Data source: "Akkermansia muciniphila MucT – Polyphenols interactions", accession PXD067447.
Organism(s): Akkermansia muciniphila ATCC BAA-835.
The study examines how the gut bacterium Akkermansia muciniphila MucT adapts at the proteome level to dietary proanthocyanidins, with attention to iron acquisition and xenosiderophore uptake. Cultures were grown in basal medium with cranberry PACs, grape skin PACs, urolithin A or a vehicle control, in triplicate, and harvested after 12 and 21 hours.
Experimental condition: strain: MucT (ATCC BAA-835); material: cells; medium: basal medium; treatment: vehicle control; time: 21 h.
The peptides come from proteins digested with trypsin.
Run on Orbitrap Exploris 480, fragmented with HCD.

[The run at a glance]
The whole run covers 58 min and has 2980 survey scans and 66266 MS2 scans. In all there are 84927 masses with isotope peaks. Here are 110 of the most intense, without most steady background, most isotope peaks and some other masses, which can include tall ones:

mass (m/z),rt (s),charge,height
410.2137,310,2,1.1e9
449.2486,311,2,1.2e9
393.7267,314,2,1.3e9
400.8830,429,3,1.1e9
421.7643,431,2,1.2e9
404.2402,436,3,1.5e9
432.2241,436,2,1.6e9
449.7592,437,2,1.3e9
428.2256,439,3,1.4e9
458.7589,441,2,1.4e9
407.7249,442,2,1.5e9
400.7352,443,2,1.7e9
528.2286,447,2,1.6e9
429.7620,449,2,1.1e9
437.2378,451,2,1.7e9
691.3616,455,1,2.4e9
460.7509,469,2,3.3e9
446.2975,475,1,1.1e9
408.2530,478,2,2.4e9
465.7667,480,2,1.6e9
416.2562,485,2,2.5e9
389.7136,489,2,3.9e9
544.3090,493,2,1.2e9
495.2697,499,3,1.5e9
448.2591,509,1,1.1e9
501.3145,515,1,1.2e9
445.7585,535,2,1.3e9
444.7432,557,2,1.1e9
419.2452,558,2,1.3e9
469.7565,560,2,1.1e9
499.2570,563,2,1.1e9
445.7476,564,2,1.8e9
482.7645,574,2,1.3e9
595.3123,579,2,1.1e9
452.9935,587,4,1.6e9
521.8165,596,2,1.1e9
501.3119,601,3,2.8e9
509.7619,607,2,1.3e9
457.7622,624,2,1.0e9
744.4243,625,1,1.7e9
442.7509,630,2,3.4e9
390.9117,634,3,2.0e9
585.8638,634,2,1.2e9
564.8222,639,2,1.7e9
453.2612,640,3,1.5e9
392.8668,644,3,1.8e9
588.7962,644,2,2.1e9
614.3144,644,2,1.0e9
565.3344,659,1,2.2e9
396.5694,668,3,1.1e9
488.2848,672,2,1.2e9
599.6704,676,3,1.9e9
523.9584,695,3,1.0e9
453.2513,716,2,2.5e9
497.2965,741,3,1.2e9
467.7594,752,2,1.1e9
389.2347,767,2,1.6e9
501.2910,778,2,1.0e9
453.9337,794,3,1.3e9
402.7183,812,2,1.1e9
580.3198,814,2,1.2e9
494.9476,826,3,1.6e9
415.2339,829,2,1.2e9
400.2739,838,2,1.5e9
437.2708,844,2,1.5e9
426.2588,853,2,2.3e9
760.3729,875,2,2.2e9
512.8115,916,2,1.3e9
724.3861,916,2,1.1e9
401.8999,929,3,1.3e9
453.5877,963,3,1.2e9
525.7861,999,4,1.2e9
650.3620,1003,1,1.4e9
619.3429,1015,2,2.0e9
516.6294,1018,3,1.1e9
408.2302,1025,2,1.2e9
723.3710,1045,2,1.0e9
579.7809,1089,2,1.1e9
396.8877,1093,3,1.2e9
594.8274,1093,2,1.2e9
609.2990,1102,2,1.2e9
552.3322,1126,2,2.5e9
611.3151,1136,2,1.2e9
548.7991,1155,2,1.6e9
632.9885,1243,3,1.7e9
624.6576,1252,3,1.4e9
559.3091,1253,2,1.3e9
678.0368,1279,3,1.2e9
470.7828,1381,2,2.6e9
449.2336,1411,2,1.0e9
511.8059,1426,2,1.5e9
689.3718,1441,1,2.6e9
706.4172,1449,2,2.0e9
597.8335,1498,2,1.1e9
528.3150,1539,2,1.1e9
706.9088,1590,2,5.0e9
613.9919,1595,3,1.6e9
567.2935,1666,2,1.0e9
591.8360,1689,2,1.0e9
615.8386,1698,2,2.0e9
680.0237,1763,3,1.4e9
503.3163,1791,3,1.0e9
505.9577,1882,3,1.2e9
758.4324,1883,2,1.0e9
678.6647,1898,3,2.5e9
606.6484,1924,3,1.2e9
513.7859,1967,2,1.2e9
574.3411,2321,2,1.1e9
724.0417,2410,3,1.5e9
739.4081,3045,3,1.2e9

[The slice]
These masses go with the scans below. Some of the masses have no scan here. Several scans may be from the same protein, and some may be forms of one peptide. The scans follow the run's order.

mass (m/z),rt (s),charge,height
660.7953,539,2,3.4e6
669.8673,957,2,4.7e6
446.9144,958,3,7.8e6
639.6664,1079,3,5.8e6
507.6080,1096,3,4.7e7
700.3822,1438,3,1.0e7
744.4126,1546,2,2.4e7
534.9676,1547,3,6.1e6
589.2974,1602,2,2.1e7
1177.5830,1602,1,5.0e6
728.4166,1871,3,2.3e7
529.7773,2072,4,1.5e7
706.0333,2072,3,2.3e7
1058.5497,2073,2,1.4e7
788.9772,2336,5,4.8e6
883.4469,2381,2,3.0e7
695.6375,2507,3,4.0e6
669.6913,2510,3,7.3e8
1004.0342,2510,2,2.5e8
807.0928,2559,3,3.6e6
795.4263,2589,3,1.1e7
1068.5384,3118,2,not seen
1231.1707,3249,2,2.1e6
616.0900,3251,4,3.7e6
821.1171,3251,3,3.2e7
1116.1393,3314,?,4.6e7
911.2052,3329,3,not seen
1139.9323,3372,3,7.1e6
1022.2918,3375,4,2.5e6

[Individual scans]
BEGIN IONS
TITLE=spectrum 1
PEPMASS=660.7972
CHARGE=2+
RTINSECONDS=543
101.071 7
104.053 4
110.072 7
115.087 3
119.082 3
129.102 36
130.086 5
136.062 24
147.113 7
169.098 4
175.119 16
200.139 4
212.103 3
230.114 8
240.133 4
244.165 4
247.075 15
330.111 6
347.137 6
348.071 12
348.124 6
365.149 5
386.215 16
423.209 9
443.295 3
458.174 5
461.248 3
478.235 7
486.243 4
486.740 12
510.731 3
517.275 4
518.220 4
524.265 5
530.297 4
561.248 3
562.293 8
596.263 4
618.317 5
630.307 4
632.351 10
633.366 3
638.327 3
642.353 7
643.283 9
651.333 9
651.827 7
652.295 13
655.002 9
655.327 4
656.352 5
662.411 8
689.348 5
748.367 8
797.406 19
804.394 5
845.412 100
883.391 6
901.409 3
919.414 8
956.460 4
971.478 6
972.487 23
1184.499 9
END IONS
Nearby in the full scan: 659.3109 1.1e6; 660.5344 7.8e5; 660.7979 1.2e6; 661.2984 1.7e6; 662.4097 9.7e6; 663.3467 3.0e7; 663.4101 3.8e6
Annotation:
| m/z | ion |
|---|---|
| 845.41 | y8+ |
| 175.12 | y1+ |
| 247.08 | b2+ |
| 423.21 | y8++ |
| 748.37 | y7+ |
| 562.29 | y5+ |
| 101.07 | imm Q |
| 478.24 | y9-H2O++ |
| 330.11 | b3-H2O+ |
| 348.12 | b3+ |
| 458.17 | b4-H2O+ |
| 104.05 | imm M |
| 461.25 | y4+ |
Likeliest peptide: MDTQPGETAQSR
Conf.: near certain, 99%
Source protein: Regulatory protein GntR HTH (Amuc_0624, B2UPI4)

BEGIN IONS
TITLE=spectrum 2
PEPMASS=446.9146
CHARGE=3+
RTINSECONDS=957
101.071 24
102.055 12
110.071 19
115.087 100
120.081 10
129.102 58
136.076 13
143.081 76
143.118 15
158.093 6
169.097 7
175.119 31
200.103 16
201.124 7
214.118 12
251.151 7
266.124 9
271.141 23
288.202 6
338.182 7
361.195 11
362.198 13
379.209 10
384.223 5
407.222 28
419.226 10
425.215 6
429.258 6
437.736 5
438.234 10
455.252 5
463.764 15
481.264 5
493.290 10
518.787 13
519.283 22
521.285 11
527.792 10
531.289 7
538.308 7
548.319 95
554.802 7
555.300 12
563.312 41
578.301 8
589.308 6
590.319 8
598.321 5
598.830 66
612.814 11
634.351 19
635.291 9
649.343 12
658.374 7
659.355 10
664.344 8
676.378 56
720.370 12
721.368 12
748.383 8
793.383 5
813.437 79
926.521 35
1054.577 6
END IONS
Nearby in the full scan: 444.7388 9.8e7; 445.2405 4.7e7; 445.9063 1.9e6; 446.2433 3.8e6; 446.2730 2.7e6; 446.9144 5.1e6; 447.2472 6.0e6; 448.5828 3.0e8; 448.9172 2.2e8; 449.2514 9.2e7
Annotation:
| m/z | ion |
|---|---|
| 115.09 | a2+ |
| 548.32 | y4+ |
| 813.44 | y6+ |
| 143.08 | b2+ |
| 598.83 | y10++ |
| 676.38 | y5+ |
| 563.31 | y9++ |
| 926.52 | y7+ |
| 175.12 | y1+ |
| 407.22 | y6++ |
| 101.07 | imm Q |
| 271.14 | int. AAQ |
| 519.28 | y8-NH3++ |
| 634.35 | y11++ |
| 110.07 | imm H |
| 200.10 | int. AQ |
| 463.76 | y7++ |
| 136.08 | imm Y |
| 214.12 | b3+ |
| 659.36 | y5-NH3+ |
| 527.79 | y8++ |
| 379.21 | int. QLH |
| 266.12 | int. HQ |
| 590.32 | y10-NH3++ |
| 554.80 | y9-NH3++ |
| 338.18 | y2+ |
| 531.29 | y4-NH3+ |
| 251.15 | int. LH |
| 158.09 | y1-NH3+ |
| 1054.58 | y8+ |
| 455.25 | y7-NH3++ |
| 384.22 | int. AAQL |
Likeliest peptide: AAAAQLHQPLYR
Conf.: near certain, 99%
Source protein: Enolase (eno, B2UQE2)

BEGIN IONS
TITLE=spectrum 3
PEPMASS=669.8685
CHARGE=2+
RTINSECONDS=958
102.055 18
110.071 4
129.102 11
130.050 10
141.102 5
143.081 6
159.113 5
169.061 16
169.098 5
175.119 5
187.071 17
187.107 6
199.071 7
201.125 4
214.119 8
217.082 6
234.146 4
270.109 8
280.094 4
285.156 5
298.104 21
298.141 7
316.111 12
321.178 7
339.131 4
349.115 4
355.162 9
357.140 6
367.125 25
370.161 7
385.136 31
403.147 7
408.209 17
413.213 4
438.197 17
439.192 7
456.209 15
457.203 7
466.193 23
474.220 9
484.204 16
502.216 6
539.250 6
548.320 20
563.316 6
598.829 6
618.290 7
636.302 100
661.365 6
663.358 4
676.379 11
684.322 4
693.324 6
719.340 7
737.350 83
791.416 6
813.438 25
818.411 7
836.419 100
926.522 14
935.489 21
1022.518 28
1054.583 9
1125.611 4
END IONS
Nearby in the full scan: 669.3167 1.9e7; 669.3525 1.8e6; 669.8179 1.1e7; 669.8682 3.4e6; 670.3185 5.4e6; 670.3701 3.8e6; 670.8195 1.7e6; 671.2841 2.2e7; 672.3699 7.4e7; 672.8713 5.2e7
Same neutral mass as scan 2, in a different charge state and at about the same time. Shared peaks include scan 2's y1+, y4+, y5+, y6+, y7+, y8+, y9++ and y10++.
Annotation:
| m/z | ion |
|---|---|
| 813.44 | y6+ |
| 548.32 | y4+ |
| 926.52 | y7+ |
| 676.38 | y5+ |
| 1054.58 | y8+ |
| 214.12 | b3+ |
| 791.42 | b8+ |
| 598.83 | y10++ |
| 563.32 | y9++ |
| 143.08 | b2+ |
| 285.16 | b4+ |
| 175.12 | y1+ |
| 110.07 | imm H |
| 663.36 | b7+ |
| 1125.61 | y9+ |
| 413.21 | b5+ |
Likeliest peptide: AAAAQLHQPLYR
Conf.: near certain, 99%
Source protein: Enolase (eno, B2UQE2)
Probably mixed in: EGESVVTPMSSSK, charge 2, m/z 669.32; its peaks: b2+ 187.07, y2+ 234.15, y3+ 321.18, b4+ 403.15, y4+ 408.21, b5+ 502.22, y5+ 539.25, y6+ 636.30, y7+ 737.35, y8+ 836.42, y9+ 935.49, y10+ 1022.52

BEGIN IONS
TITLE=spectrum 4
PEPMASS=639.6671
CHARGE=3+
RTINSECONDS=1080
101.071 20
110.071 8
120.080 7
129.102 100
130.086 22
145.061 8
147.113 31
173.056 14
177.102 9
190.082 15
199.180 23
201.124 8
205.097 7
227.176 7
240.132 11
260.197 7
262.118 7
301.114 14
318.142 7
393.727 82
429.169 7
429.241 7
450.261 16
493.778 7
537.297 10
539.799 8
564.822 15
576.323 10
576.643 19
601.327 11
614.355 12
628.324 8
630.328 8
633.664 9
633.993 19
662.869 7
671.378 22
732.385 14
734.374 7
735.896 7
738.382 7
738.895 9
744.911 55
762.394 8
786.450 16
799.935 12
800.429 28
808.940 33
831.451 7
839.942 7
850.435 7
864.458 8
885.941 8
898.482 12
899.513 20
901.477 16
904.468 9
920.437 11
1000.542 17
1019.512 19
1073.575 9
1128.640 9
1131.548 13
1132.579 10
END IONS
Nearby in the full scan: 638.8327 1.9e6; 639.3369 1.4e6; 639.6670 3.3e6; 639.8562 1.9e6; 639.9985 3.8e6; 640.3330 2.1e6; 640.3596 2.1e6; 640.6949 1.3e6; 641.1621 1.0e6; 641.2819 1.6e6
Annotation:
| m/z | ion |
|---|---|
| 129.10 | y1-H2O+ |
| 393.73 | y7++ |
| 744.91 | y13++ |
| 808.94 | y14++ |
| 147.11 | y1+ |
| 800.43 | y14-NH3++ |
| 671.38 | y12++ |
| 130.09 | y1-NH3+ |
| 101.07 | imm Q |
| 633.99 | precursor-NH3+++ |
| 1000.54 | y9+ |
| 901.48 | y8+ |
| 786.45 | y7+ |
| 564.82 | y10++ |
| 173.06 | b2+ |
| 301.11 | b3+ |
| 1131.55 | b10+ |
| 614.36 | y11++ |
| 799.94 | y14-H2O++ |
| 601.33 | y16+++ |
| 1128.64 | y10+ |
| 633.66 | precursor-H2O+++ |
| 864.46 | y15-NH3++ |
| 145.06 | a2+ |
| 885.94 | b16++ |
| 662.87 | y12-NH3++ |
| 262.12 | int. FN |
| 120.08 | imm F |
| 429.17 | b4+ |
Likeliest peptide: DGQQFNVKVDARPVSEK
Conf.: near certain, 99%
Source protein: 2-alkenal reductase (Amuc_0810, B2UQA8)

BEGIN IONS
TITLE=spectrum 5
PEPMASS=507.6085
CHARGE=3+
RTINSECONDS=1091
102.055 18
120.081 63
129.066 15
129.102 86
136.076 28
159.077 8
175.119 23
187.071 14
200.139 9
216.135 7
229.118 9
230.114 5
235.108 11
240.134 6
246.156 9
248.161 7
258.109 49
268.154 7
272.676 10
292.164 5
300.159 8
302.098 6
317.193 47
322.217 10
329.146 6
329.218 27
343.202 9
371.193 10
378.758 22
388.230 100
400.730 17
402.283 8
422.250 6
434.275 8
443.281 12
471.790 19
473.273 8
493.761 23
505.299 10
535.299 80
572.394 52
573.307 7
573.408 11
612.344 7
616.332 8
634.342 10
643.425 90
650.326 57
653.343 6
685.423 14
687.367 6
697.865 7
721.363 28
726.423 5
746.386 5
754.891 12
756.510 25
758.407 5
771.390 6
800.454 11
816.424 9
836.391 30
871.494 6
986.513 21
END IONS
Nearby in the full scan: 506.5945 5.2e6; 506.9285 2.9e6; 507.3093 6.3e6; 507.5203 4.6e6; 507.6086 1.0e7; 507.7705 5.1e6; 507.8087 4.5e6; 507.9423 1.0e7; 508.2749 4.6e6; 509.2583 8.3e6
Annotation:
| m/z | ion |
|---|---|
| 388.23 | y4+ |
| 535.30 | y5+ |
| 120.08 | imm F |
| 650.33 | y6+ |
| 317.19 | y3+ |
| 836.39 | y8+ |
| 721.36 | y7+ |
| 175.12 | y1+ |
| 493.76 | b9++ |
| 986.51 | b9+ |
| 102.06 | imm E |
| 400.73 | b7++ |
| 685.42 | b6+ |
| 187.07 | int. DA |
| 800.45 | b7+ |
| 229.12 | int. EV |
| 246.16 | y2+ |
| 159.08 | int. DA-CO |
| 473.27 | b4+ |
| 268.15 | y5++ |
| 216.14 | b2+ |
| 871.49 | b8+ |
| 653.34 | y12++ |
| 302.10 | int. DAD |
Likeliest peptide: SKKEVLDADFAAAR
Conf.: near certain, 99%
Source protein: Uncharacterized protein (Amuc_0987, B2UQT1)

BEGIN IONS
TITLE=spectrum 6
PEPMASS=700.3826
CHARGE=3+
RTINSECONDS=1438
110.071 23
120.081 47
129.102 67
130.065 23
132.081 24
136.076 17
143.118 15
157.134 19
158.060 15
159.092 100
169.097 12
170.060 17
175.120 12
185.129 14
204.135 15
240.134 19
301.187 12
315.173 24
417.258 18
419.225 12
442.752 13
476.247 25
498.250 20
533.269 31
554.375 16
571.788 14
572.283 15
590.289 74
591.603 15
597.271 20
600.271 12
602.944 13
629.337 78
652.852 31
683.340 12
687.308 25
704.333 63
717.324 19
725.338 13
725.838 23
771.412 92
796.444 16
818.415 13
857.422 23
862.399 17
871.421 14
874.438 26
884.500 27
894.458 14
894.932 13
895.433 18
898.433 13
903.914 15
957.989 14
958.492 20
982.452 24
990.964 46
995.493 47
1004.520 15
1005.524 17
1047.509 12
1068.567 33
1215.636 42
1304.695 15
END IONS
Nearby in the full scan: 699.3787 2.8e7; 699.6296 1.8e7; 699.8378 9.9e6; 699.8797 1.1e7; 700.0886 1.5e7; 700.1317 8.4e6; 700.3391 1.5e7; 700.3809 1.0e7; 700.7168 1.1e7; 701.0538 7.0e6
Annotation:
| m/z | ion |
|---|---|
| 771.41 | y7+ |
| 629.34 | y5+ |
| 120.08 | imm F |
| 1215.64 | b11+ |
| 1068.57 | b10+ |
| 884.50 | y8+ |
| 315.17 | y5++ |
| 240.13 | int. AAP |
| 417.26 | y3+ |
| 442.75 | y8++ |
| 683.34 | y6-NH3+ |
| 175.12 | y1+ |
Likeliest peptide: KALAQLQEEGFIAAPDKNR
Conf.: very likely, 90%
Source protein: Regulatory protein GntR HTH (Amuc_0624, B2UPI4)
Probably mixed in: WGGSEKGHVNYPHWSTVGLNGGGGGTGK, charge 4, m/z 699.84; its peaks: y2+ 204.14, y5+ 419.23, y6+ 476.25, y7+ 533.27, y8+ 590.29, y9+ 704.33, y11+ 874.44

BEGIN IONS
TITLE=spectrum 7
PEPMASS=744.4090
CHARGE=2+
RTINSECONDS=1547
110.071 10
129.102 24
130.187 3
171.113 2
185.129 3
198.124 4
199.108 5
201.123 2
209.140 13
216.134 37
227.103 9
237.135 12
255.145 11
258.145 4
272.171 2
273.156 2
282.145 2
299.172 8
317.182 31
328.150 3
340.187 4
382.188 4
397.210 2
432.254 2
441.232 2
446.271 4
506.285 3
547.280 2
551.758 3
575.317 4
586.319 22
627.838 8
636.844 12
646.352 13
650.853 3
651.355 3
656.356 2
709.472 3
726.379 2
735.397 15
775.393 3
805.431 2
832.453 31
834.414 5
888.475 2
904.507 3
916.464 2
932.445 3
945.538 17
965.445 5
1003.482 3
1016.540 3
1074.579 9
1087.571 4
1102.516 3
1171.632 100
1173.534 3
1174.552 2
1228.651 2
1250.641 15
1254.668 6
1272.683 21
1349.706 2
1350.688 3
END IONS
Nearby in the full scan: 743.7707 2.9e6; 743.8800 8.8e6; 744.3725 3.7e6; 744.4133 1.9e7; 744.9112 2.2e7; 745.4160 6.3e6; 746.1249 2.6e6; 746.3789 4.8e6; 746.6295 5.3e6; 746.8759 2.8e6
Annotation:
| m/z | ion |
|---|---|
| 1171.63 | y11+ |
| 216.13 | b2+ |
| 317.18 | b3+ |
| 832.45 | y8+ |
| 586.32 | y11++ |
| 1272.68 | y12+ |
| 945.54 | y9+ |
| 735.40 | precursor-H2O++ |
| 646.35 | y6+ |
| 636.84 | y12++ |
| 227.10 | int. PE |
| 1074.58 | y10+ |
| 627.84 | y12-H2O++ |
| 299.17 | b3-H2O+ |
| 1254.67 | y12-H2O+ |
| 199.11 | b2-NH3+ |
| 340.19 | int. PEI |
| 446.27 | y4+ |
| 575.32 | y5+ |
| 258.15 | int. SVA |
| 198.12 | b2-H2O+ |
| 328.15 | int. TPE |
| 185.13 | int. LA |
| 441.23 | int. TPEI |
| 201.12 | int. IS |
| 656.36 | b6+ |
| 171.11 | int. VA |
| 397.21 | b4-NH3+ |
Likeliest peptide: SKTPEISVAELASR
Conf.: near certain, 99%
Source protein: Phosphoesterase RecJ domain protein (Amuc_0750, B2UQ51)
Probably mixed in: HVYAQIIDDTVGR, charge 2, m/z 743.88; its peaks: b2+ 237.14, y4+ 432.25, y5+ 547.28, y7+ 775.39, y8+ 888.48, y9+ 1016.54, y10+ 1087.57, y11+ 1250.64, y12+ 1349.71

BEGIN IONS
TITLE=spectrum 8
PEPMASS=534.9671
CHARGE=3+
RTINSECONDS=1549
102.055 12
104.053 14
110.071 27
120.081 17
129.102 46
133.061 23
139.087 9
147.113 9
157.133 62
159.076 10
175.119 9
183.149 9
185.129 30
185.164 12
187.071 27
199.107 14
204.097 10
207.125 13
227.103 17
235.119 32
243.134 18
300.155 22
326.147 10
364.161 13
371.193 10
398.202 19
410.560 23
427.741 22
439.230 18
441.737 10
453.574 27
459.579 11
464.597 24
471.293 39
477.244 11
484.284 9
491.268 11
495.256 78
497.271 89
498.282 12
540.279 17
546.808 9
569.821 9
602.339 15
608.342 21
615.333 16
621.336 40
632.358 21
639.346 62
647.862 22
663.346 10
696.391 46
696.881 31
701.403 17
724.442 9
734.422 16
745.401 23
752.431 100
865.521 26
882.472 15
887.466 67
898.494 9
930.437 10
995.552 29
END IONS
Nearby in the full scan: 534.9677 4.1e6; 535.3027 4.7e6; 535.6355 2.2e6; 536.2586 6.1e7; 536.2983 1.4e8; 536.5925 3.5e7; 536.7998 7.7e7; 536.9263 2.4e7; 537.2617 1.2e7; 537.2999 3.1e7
Annotation:
| m/z | ion |
|---|---|
| 497.27 | y14+++ |
| 495.26 | y4+ |
| 696.88 | y13++ |
| 995.55 | b10+ |
| 110.07 | imm H |
| 745.40 | y14++ |
| 608.34 | y5+ |
| 632.36 | y12++ |
| 398.20 | y3+ |
| 243.13 | y2-H2O+ |
| 882.47 | b9+ |
| 364.16 | int. PHE |
| 498.28 | b10++ |
| 102.06 | imm E |
| 477.24 | y4-H2O+ |
| 441.74 | b9++ |
| 183.15 | a2+ |
Likeliest peptide: IPEATKGNAIIPHEL
Conf.: near certain, 99%
Source protein: 2-alkenal reductase (Amuc_0810, B2UQA8)

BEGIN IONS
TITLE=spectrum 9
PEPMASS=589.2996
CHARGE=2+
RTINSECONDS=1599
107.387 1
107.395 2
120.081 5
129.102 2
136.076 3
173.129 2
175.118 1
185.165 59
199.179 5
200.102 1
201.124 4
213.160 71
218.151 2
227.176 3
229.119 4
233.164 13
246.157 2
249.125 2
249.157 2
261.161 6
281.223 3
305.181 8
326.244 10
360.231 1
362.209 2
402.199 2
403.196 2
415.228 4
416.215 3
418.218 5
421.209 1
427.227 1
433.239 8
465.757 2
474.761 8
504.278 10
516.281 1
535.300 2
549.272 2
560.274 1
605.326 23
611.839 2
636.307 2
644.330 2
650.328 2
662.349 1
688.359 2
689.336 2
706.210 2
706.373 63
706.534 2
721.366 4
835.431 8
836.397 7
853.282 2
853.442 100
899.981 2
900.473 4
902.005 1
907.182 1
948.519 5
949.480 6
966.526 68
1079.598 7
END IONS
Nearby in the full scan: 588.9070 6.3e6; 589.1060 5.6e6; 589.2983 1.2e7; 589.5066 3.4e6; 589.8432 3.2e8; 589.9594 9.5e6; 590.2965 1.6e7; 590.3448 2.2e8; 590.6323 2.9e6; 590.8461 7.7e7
Relative to scan 5, this peptide measures about 343.22 Da lighter. Recurring here: scan 5's y1+, y2+, y5+, y6+, y7+ and y8+.
Annotation:
| m/z | ion |
|---|---|
| 836.40 | y8+ |
| 949.48 | y9+ |
| 120.08 | imm F |
| 201.12 | a2+ |
| 229.12 | b2+ |
| 721.37 | y7+ |
| 535.30 | y5+ |
| 650.33 | y6+ |
| 246.16 | y2+ |
| 175.12 | y1+ |
Likeliest peptide: EVLDADFAAAR
Conf.: very likely, 90%
Source protein: Uncharacterized protein (Amuc_0987, B2UQT1)
Probably mixed in: VLIFTTAQSAK, charge 2, m/z 589.84; its peaks: b2+ 213.16, y2+ 218.15, y3+ 305.18, b3+ 326.24, y4+ 433.24, y5+ 504.28, y6+ 605.33, y7+ 706.37, y8+ 853.44, y9+ 966.53

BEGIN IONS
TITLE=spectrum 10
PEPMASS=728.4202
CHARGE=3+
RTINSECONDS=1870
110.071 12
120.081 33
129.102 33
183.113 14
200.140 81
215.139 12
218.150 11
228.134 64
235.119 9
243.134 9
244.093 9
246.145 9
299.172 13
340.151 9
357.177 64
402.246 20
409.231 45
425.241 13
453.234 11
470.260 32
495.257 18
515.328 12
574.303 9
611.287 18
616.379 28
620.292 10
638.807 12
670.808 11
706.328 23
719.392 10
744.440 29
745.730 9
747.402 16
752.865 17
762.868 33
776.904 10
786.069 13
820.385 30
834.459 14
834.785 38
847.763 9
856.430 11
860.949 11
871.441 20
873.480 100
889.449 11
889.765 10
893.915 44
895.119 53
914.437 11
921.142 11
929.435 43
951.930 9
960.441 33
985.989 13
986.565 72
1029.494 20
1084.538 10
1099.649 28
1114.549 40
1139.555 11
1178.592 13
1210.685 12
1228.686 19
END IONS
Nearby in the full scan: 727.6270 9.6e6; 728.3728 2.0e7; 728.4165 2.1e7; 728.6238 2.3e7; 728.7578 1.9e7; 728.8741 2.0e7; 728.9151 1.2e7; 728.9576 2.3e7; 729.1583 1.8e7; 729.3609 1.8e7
Annotation:
| m/z | ion |
|---|---|
| 495.26 | y4+ |
| 110.07 | imm H |
| 215.14 | b2+ |
| 243.13 | y2-H2O+ |
Likeliest peptide: TLLPRIPEATKGNAIIPHEL
Conf.: toss-up, 60%
Source protein: 2-alkenal reductase (Amuc_0810, B2UQA8), if the peptide is right

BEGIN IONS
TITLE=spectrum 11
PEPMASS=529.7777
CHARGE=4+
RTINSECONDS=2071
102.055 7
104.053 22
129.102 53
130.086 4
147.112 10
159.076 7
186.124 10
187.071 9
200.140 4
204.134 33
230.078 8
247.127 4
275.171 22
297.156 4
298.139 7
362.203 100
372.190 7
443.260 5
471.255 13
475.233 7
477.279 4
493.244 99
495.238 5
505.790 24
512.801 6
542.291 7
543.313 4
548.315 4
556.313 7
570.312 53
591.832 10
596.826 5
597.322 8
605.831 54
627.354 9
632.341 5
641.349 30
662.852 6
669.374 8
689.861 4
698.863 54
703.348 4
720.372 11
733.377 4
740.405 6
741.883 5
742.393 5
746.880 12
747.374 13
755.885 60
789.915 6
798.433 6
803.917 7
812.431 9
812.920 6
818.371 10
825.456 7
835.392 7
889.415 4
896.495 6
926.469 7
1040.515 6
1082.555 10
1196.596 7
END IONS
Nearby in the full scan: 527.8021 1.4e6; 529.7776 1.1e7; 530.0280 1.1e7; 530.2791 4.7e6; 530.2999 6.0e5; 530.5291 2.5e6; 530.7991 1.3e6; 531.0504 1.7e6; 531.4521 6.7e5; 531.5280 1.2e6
Annotation:
| m/z | ion |
|---|---|
| 362.20 | y4+ |
| 493.24 | y5+ |
| 755.89 | b15++ |
| 698.86 | b14++ |
| 605.83 | b12++ |
| 129.10 | y1-H2O+ |
| 570.31 | b11++ |
| 204.13 | y2+ |
| 641.35 | b13++ |
| 505.79 | b10++ |
| 104.05 | imm M |
| 275.17 | y3+ |
| 747.37 | b15-NH3++ |
| 471.26 | b5+ |
| 746.88 | b15-H2O++ |
| 720.37 | y7+ |
| 818.37 | y8-NH3+ |
| 186.12 | y2-H2O+ |
| 147.11 | y1+ |
| 812.43 | b16++ |
| 187.07 | b2+ |
| 597.32 | b12-NH3++ |
| 230.08 | int. DN |
| 475.23 | y5-H2O+ |
| 542.29 | b6+ |
| 372.19 | b4+ |
| 803.92 | b16-NH3++ |
| 102.06 | imm E |
| 298.14 | b3-NH3+ |
| 159.08 | a2+ |
| 835.39 | y8+ |
| 632.34 | b13-H2O++ |
| 596.83 | b12-H2O++ |
| 443.26 | a5+ |
| 703.35 | y7-NH3+ |
| 689.86 | b14-H2O++ |
| 297.16 | b3-H2O+ |
| 889.42 | y9-NH3+ |
| 247.13 | y5++ |
| 130.09 | y1-NH3+ |
Likeliest peptide: GEKGVAARLQEAADNLMSAGK
Conf.: near certain, 99%
Source protein: Fructose-bisphosphate aldolase (Amuc_0721, B2UQ23)

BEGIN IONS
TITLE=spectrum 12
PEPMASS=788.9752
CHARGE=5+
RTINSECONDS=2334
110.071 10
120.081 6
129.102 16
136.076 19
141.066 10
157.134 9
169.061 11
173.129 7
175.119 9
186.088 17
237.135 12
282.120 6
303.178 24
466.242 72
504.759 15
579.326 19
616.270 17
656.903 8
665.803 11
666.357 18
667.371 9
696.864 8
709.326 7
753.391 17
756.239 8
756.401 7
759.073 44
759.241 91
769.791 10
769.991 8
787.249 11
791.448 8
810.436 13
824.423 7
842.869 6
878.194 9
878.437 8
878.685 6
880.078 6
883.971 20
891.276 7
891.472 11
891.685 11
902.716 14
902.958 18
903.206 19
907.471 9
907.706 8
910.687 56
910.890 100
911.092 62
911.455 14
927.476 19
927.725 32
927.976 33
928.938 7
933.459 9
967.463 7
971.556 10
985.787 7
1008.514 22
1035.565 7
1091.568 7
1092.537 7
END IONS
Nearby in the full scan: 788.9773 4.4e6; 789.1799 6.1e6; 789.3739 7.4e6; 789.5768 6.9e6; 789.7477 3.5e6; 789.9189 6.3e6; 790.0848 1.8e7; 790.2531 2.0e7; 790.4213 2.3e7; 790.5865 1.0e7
Annotation: nothing assigned
Likeliest peptide: not identified

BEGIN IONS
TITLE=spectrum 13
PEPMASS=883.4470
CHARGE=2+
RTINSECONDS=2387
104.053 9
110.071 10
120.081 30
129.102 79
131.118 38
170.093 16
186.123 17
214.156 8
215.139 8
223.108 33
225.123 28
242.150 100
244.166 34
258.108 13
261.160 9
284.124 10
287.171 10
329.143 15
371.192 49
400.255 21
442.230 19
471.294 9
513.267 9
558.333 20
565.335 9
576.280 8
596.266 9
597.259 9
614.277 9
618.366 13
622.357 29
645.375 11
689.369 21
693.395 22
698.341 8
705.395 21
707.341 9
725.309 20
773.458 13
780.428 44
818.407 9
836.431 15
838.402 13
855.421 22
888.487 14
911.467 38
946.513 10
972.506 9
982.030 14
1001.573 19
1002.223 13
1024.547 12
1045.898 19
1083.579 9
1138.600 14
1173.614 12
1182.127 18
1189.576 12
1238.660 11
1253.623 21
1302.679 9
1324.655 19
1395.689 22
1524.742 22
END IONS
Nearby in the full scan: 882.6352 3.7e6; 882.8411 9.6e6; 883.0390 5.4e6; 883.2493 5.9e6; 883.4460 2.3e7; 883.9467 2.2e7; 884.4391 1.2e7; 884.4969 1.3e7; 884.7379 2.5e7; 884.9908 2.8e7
Annotation:
| m/z | ion |
|---|---|
| 242.15 | b2+ |
| 371.19 | b3+ |
| 780.43 | y8+ |
| 911.47 | y9+ |
| 223.11 | y2+ |
| 120.08 | imm F |
| 622.36 | y6+ |
| 225.12 | b2-NH3+ |
| 693.40 | y7+ |
| 1395.69 | y14+ |
| 1524.74 | y15+ |
| 855.42 | b8+ |
| 400.26 | int. GKTL |
| 1253.62 | y12+ |
| 725.31 | b7-NH3+ |
| 442.23 | b4+ |
| 1324.66 | y13+ |
| 186.12 | int. GK |
| 329.14 | int. QEA |
| 1138.60 | y11+ |
| 258.11 | int. QE |
| 838.40 | b8-NH3+ |
| 1024.55 | y10+ |
| 287.17 | int. GKT |
| 261.16 | int. LF |
| 707.34 | b14-NH3++ |
| 513.27 | b5+ |
| 104.05 | imm M |
| 565.34 | y5+ |
| 215.14 | int. TL |
| 214.16 | a2+ |
Likeliest peptide: LQEAADNLMSAGKTLFG
Conf.: near certain, 99%
Source protein: Fructose-bisphosphate aldolase (Amuc_0721, B2UQ23)

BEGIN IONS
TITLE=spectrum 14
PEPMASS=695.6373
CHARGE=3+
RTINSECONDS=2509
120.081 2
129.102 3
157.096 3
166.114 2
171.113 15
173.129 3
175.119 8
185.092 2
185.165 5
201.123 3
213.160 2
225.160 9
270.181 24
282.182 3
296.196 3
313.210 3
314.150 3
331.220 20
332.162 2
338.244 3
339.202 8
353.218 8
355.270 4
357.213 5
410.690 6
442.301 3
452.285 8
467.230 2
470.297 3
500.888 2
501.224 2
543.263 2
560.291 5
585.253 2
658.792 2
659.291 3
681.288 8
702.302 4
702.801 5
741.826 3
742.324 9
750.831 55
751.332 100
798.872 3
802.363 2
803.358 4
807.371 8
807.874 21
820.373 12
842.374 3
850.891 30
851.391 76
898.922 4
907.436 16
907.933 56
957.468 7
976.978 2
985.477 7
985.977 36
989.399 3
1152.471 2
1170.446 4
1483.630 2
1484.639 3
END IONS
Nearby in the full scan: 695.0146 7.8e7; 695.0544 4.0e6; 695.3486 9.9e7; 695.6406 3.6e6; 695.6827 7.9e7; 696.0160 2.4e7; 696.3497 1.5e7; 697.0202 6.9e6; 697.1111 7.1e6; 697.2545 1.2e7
Annotation: nothing assigned
Likeliest peptide: unidentified

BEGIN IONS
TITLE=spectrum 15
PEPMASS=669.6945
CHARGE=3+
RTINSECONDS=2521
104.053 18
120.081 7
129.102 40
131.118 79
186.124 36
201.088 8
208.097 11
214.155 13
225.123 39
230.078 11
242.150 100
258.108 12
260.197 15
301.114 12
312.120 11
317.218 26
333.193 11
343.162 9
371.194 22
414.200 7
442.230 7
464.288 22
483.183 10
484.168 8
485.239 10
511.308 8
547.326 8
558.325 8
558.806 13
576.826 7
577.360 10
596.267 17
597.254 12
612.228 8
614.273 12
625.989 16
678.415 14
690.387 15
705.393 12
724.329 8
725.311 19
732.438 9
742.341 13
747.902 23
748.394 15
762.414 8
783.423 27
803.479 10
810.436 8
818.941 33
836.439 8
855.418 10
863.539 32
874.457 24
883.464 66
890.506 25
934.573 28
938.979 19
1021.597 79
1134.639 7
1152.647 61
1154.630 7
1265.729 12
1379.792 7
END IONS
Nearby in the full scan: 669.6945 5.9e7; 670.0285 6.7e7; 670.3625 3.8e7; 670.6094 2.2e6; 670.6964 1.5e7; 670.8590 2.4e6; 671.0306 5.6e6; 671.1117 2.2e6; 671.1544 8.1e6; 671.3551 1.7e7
Relative to scan 13, the neutral mass is about 241.18 Da heavier. Shared peaks include that scan's b2+, b3+, b4+ and b8+. Moved by the same mass: scan 13's y2+ to 464.29 (y4+ here), y6+ to 863.54 (y8+ here), y7+ to 934.57 (y9+ here), y8+ to 1021.60 (y10+ here), y9+ to 1152.65 (y11+ here).
Annotation:
| m/z | ion |
|---|---|
| 242.15 | b2+ |
| 1021.60 | y10+ |
| 883.46 | y17++ |
| 1152.65 | y11+ |
| 225.12 | b2-NH3+ |
| 186.12 | int. GK |
| 818.94 | y16++ |
| 863.54 | y8+ |
| 934.57 | y9+ |
| 783.42 | y15++ |
| 317.22 | y3+ |
| 874.46 | y17-H2O++ |
| 747.90 | y14++ |
| 371.19 | b3+ |
| 464.29 | y4+ |
| 938.98 | y18-NH3++ |
| 725.31 | b7-NH3+ |
| 104.05 | imm M |
| 260.20 | y2+ |
| 690.39 | y13++ |
| 678.42 | y6+ |
| 214.16 | a2+ |
| 742.34 | b7+ |
| 258.11 | int. QE |
| 301.11 | int. ADN |
| 1265.73 | y12+ |
| 333.19 | int. FGK |
| 230.08 | int. DN |
| 855.42 | b8+ |
| 343.16 | int. DNL |
| 201.09 | int. EA |
| 724.33 | b7-H2O+ |
| 511.31 | y10++ |
| 810.44 | y16-NH3++ |
| 1134.64 | y11-H2O+ |
| 120.08 | imm F |
| 414.20 | int. ADNL |
| 442.23 | b4+ |
| 1379.79 | y13+ |
| 576.83 | y11++ |
Likeliest peptide: LQEAADNLMSAGKTLFGKI
Conf.: near certain, 99%
Source protein: Fructose-bisphosphate aldolase (Amuc_0721, B2UQ23)

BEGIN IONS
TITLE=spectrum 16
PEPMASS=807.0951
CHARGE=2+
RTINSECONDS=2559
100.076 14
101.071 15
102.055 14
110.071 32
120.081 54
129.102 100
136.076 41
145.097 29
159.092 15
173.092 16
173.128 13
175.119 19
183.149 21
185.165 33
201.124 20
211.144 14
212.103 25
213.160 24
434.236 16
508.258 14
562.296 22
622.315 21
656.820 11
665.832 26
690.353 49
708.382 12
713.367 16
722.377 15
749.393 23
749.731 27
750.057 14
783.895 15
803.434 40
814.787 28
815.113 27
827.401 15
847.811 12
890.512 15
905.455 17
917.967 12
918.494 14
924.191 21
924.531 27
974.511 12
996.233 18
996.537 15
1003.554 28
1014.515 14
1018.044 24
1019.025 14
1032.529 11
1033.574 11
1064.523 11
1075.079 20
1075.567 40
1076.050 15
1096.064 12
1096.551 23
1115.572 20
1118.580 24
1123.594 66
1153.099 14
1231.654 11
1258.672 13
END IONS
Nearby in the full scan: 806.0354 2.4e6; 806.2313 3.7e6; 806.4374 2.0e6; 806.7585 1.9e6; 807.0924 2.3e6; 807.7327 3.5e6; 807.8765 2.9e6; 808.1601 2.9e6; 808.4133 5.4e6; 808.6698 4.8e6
Annotation: nothing assigned
Likeliest peptide: unknown

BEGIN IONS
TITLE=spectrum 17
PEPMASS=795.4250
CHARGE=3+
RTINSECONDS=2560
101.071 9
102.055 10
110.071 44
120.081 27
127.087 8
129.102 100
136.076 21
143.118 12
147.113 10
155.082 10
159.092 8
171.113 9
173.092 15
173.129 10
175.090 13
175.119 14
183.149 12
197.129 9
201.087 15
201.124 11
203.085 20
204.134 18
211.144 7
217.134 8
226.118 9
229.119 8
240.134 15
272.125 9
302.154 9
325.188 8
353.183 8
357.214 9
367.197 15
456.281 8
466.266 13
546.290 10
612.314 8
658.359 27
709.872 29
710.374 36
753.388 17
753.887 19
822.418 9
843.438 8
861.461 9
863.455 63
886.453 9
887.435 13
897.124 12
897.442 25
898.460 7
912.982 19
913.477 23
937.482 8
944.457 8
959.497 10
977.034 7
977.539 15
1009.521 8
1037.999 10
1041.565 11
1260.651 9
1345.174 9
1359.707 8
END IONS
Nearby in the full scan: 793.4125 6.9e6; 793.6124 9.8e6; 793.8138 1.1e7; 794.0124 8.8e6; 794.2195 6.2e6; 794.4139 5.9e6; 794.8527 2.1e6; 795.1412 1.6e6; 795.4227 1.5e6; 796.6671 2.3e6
Annotation: nothing assigned
Likeliest peptide: no confident match

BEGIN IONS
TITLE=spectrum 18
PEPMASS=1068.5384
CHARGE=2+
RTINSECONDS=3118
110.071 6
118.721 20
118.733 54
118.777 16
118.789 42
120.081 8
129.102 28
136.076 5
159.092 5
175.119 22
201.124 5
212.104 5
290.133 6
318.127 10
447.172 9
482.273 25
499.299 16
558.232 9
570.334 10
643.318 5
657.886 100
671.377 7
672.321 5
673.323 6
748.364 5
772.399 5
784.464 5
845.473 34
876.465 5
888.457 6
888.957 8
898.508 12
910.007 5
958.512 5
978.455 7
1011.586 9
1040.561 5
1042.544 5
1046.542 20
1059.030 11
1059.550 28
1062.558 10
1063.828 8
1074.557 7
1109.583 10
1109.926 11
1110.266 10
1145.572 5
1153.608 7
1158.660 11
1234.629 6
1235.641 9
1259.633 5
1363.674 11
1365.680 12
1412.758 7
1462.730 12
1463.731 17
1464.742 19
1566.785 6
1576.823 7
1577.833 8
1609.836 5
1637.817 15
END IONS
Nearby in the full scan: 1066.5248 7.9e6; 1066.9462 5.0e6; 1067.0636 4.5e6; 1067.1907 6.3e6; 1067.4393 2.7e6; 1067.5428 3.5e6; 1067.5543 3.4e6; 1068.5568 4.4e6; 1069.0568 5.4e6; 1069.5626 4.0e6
Annotation: nothing assigned
Likeliest peptide: unidentified

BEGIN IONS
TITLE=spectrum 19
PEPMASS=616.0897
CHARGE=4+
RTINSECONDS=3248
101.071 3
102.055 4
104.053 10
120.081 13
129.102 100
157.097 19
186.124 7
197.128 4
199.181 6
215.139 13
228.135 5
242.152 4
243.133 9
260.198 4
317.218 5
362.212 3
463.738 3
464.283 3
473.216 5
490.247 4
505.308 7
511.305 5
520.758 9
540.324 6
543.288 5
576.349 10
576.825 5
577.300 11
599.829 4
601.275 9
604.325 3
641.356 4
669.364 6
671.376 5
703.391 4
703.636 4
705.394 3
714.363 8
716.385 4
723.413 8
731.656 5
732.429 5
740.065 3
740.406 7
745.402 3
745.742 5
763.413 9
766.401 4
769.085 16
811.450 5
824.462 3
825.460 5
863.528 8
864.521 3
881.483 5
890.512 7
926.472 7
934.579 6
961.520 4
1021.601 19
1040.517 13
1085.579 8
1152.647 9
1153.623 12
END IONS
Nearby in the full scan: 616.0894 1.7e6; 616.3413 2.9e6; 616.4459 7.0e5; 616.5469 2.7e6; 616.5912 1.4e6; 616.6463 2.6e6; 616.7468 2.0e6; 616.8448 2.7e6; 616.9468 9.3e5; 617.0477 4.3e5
Relative to scan 15, the neutral mass is about 454.27 Da heavier. Shared peaks include scan 15's y3+, y4+, y8+, y9+, y10+, y10++, y11+ and y11++. Shifted by that mass: that scan's b3+ to 825.46 (b8+ here).
Annotation:
| m/z | ion |
|---|---|
| 129.10 | a2+ |
| 1021.60 | y10+ |
| 157.10 | b2+ |
| 769.09 | y22+++ |
| 120.08 | imm F |
| 215.14 | int. TL |
| 104.05 | imm M |
| 1152.65 | y11+ |
| 863.53 | y8+ |
| 186.12 | int. GK |
| 934.58 | y9+ |
| 825.46 | b8+ |
| 745.74 | y21+++ isotope |
| 511.31 | y10++ |
| 576.83 | y11++ |
| 228.14 | b3+ |
| 317.22 | y3+ |
| 242.15 | int. LQ |
| 102.06 | imm E |
| 197.13 | int. TL-H2O |
| 260.20 | y2+ |
| 101.07 | imm Q |
| 464.28 | y4+ |
| 745.40 | y21+++ |
Likeliest peptide: GVAARLQEAADNLMSAGKTLFGKI
Conf.: very likely, 90%
Source protein: Fructose-bisphosphate aldolase (Amuc_0721, B2UQ23)

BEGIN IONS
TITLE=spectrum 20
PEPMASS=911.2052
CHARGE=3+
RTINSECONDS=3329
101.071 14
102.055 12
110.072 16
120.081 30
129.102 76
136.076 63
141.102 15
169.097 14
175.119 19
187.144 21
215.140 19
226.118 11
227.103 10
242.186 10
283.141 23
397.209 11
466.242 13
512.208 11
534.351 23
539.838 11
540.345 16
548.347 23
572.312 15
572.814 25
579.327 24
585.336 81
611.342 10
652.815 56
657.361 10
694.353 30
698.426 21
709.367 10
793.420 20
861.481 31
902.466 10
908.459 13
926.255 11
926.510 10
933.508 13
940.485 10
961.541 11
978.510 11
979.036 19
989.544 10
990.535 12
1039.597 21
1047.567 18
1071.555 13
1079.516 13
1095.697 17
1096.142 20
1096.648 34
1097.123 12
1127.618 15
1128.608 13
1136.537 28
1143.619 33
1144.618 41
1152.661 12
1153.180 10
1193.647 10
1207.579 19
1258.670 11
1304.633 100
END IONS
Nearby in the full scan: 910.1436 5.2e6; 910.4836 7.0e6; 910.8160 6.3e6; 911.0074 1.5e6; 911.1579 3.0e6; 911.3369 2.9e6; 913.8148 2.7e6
Annotation:
| m/z | ion |
|---|---|
| 136.08 | imm Y |
| 1096.65 | y21++ isotope |
| 861.48 | y16++ |
| 1039.60 | y20++ |
| 1096.14 | y21++ |
| 175.12 | y1+ |
| 110.07 | imm H |
| 101.07 | imm Q |
| 1152.66 | y22++ |
| 961.54 | y18++ |
| 926.51 | y7+ |
Likeliest peptide: LGANAILGVSLALAKAAAAQLHQPLYR selected as M+1
Conf.: likely, 65%
Source protein: Enolase (eno, B2UQE2), if the peptide is right

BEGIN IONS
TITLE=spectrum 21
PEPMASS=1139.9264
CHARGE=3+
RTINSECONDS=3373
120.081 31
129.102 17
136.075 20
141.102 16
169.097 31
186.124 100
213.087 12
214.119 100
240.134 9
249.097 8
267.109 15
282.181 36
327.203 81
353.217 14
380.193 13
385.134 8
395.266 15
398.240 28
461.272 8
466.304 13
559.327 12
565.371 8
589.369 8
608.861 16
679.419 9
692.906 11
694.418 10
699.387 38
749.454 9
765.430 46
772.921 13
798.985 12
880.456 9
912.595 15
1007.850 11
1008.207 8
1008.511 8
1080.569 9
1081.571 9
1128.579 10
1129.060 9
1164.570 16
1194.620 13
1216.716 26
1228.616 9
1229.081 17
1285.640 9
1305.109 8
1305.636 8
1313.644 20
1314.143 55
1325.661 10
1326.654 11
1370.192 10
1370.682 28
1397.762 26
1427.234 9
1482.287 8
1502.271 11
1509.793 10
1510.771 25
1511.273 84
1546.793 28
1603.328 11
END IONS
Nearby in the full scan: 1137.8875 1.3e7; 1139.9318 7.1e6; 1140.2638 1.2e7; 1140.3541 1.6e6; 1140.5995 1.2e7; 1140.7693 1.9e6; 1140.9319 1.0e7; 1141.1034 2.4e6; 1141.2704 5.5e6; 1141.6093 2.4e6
Annotation:
| m/z | ion |
|---|---|
| 214.12 | b2+ |
| 186.12 | a2+ |
| 1511.27 | y29++ isotope |
| 327.20 | b3+ |
| 1314.14 | y25++ isotope |
| 765.43 | y7+ |
| 282.18 | int. IAP |
| 120.08 | imm F |
| 1370.68 | y26++ isotope |
| 398.24 | b4+ |
| 1510.77 | y29++ |
| 1313.64 | y25++ |
| 129.10 | y1-H2O+ |
| 395.27 | int. PALI |
| 1194.62 | y11+ |
| 1502.27 | y29-NH3++ |
| 1326.65 | y12+ isotope |
| 1370.19 | y26++ |
| 1325.66 | y12+ |
| 1509.79 | y14+ |
| 880.46 | y8+ |
| 679.42 | b7+ |
| 240.13 | int. APA |
| 1081.57 | y10+ isotope |
| 1080.57 | y10+ |
| 1305.11 | y25-NH3++ |
| 565.37 | int. PALIGL |
Likeliest peptide: NVIAPALIGLEATEQTTADALMNSLDGTFNKAK
Conf.: very likely, 90%
Source protein: Enolase (eno, B2UQE2)

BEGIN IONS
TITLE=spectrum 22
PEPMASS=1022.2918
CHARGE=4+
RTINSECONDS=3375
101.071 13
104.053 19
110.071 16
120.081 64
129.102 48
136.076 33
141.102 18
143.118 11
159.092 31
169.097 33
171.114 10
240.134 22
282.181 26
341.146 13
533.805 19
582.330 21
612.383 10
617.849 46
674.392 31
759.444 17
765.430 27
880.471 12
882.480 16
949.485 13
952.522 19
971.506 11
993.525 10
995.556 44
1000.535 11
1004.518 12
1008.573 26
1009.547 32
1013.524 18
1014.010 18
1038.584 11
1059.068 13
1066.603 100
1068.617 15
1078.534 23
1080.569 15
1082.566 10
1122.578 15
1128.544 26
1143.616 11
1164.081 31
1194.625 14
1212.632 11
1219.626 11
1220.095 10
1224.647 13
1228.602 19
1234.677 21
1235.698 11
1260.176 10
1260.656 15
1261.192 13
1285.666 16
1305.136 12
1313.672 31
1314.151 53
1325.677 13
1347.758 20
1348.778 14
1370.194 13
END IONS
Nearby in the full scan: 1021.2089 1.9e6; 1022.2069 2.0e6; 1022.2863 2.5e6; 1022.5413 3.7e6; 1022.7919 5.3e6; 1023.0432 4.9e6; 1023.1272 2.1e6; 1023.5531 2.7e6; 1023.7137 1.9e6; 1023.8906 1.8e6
Against scan 21, this peptide measures about 668.38 Da heavier. The peaks in common include scan 21's y7+, y10+, y11+, y12+ and y26++. Moved by the same mass: that scan's b2+ to 882.48 (b8+ here), b4+ to 1066.60 (b10+ here).
Annotation:
| m/z | ion |
|---|---|
| 1066.60 | b10+ |
| 120.08 | imm F |
| 129.10 | y1-H2O+ |
| 617.85 | b12++ |
| 995.56 | b9+ |
| 169.10 | int. AP |
| 1164.08 | y22++ |
| 674.39 | b13++ |
| 765.43 | y7+ |
| 1128.54 | y21++ |
| 282.18 | int. IAP |
| 240.13 | int. APA |
| 1234.68 | b12+ |
| 582.33 | b11++ |
| 1347.76 | b13+ |
| 1228.60 | y23++ |
| 533.81 | b10++ |
| 104.05 | imm M |
| 141.10 | int. AP-CO |
| 759.44 | b15++ |
| 882.48 | b8+ |
| 1080.57 | y10+ |
| 1194.63 | y11+ |
| 949.49 | y18++ |
| 1370.19 | y26++ |
| 101.07 | imm Q |
| 1325.68 | y12+ |
| 1305.14 | y25-NH3++ |
| 143.12 | a2+ |
| 993.53 | y9+ |
| 171.11 | b2+ |
| 1220.10 | y23-NH3++ |
Likeliest peptide: AVDNIRNVIAPALIGLEATEQTTADALMNSLDGTFNKAK
Conf.: very likely, 90%
Source protein: Enolase (eno, B2UQE2)

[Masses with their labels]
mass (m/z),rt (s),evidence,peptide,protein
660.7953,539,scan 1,MDTQPGETAQSR,Regulatory protein GntR HTH (B2UPI4)
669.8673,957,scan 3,AAAAQLHQPLYR,eno
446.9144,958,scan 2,AAAAQLHQPLYR,eno
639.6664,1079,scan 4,DGQQFNVKVDARPVSEK,2-alkenal reductase (B2UQA8)
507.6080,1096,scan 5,SKKEVLDADFAAAR,Uncharacterized protein (B2UQT1)
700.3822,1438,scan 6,KALAQLQEEGFIAAPDKNR,Regulatory protein GntR HTH (B2UPI4)
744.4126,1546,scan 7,SKTPEISVAELASR,Phosphoesterase RecJ domain protein (B2UQ51)
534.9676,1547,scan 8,IPEATKGNAIIPHEL,2-alkenal reductase (B2UQA8)
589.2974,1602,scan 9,EVLDADFAAAR,Uncharacterized protein (B2UQT1)
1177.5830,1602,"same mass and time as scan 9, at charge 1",EVLDADFAAAR,Uncharacterized protein (B2UQT1)
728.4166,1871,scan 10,TLLPRIPEATKGNAIIPHEL (uncertain),"2-alkenal reductase (B2UQA8), if the peptide is right"
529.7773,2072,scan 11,GEKGVAARLQEAADNLMSAGK,Fructose-bisphosphate aldolase (B2UQ23)
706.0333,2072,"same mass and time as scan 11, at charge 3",GEKGVAARLQEAADNLMSAGK,Fructose-bisphosphate aldolase (B2UQ23)
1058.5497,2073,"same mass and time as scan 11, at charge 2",GEKGVAARLQEAADNLMSAGK,Fructose-bisphosphate aldolase (B2UQ23)
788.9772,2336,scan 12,unknown,-
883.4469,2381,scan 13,LQEAADNLMSAGKTLFG,Fructose-bisphosphate aldolase (B2UQ23)
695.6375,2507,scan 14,unknown,-
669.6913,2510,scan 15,LQEAADNLMSAGKTLFGKI,Fructose-bisphosphate aldolase (B2UQ23)
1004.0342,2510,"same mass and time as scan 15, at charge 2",LQEAADNLMSAGKTLFGKI,Fructose-bisphosphate aldolase (B2UQ23)
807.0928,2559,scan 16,unknown,-
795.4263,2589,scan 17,unknown,-
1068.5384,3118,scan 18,unknown,-
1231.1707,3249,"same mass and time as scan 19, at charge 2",GVAARLQEAADNLMSAGKTLFGKI,Fructose-bisphosphate aldolase (B2UQ23)
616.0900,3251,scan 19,GVAARLQEAADNLMSAGKTLFGKI,Fructose-bisphosphate aldolase (B2UQ23)
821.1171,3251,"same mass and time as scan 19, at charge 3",GVAARLQEAADNLMSAGKTLFGKI,Fructose-bisphosphate aldolase (B2UQ23)
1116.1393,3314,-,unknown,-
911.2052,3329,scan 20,LGANAILGVSLALAKAAAAQLHQPLYR selected as M+1 (uncertain),"eno, if the peptide is right"
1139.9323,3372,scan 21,NVIAPALIGLEATEQTTADALMNSLDGTFNKAK,eno
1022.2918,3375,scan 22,AVDNIRNVIAPALIGLEATEQTTADALMNSLDGTFNKAK,eno

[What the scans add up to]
- Scans 1 and 6: 2 peptides of Regulatory protein GntR HTH (Amuc_0624, B2UPI4). These scans cover residues 29-40 and 77-95 of its 395 residues.
- Scans 2, 3, 21 and 22: 3 peptides of Enolase (eno, B2UQE2). These scans cover residues 69-107 and 123-134 of its 429 residues. Scan 20 may belong here too.
- Scans 4 and 8: 2 peptides of 2-alkenal reductase (Amuc_0810, B2UQA8). These scans cover residues 451-467 and 473-487 of its 487 residues. Scan 10 may belong here too.
- Scans 5 and 9: 2 peptides of Uncharacterized protein (Amuc_0987, B2UQT1). These scans cover residues 4-17 of its 90 residues.
- Scans 11, 13, 15 and 19: 4 peptides of Fructose-bisphosphate aldolase (Amuc_0721, B2UQ23). These scans cover residues 317-343 of its 343 residues.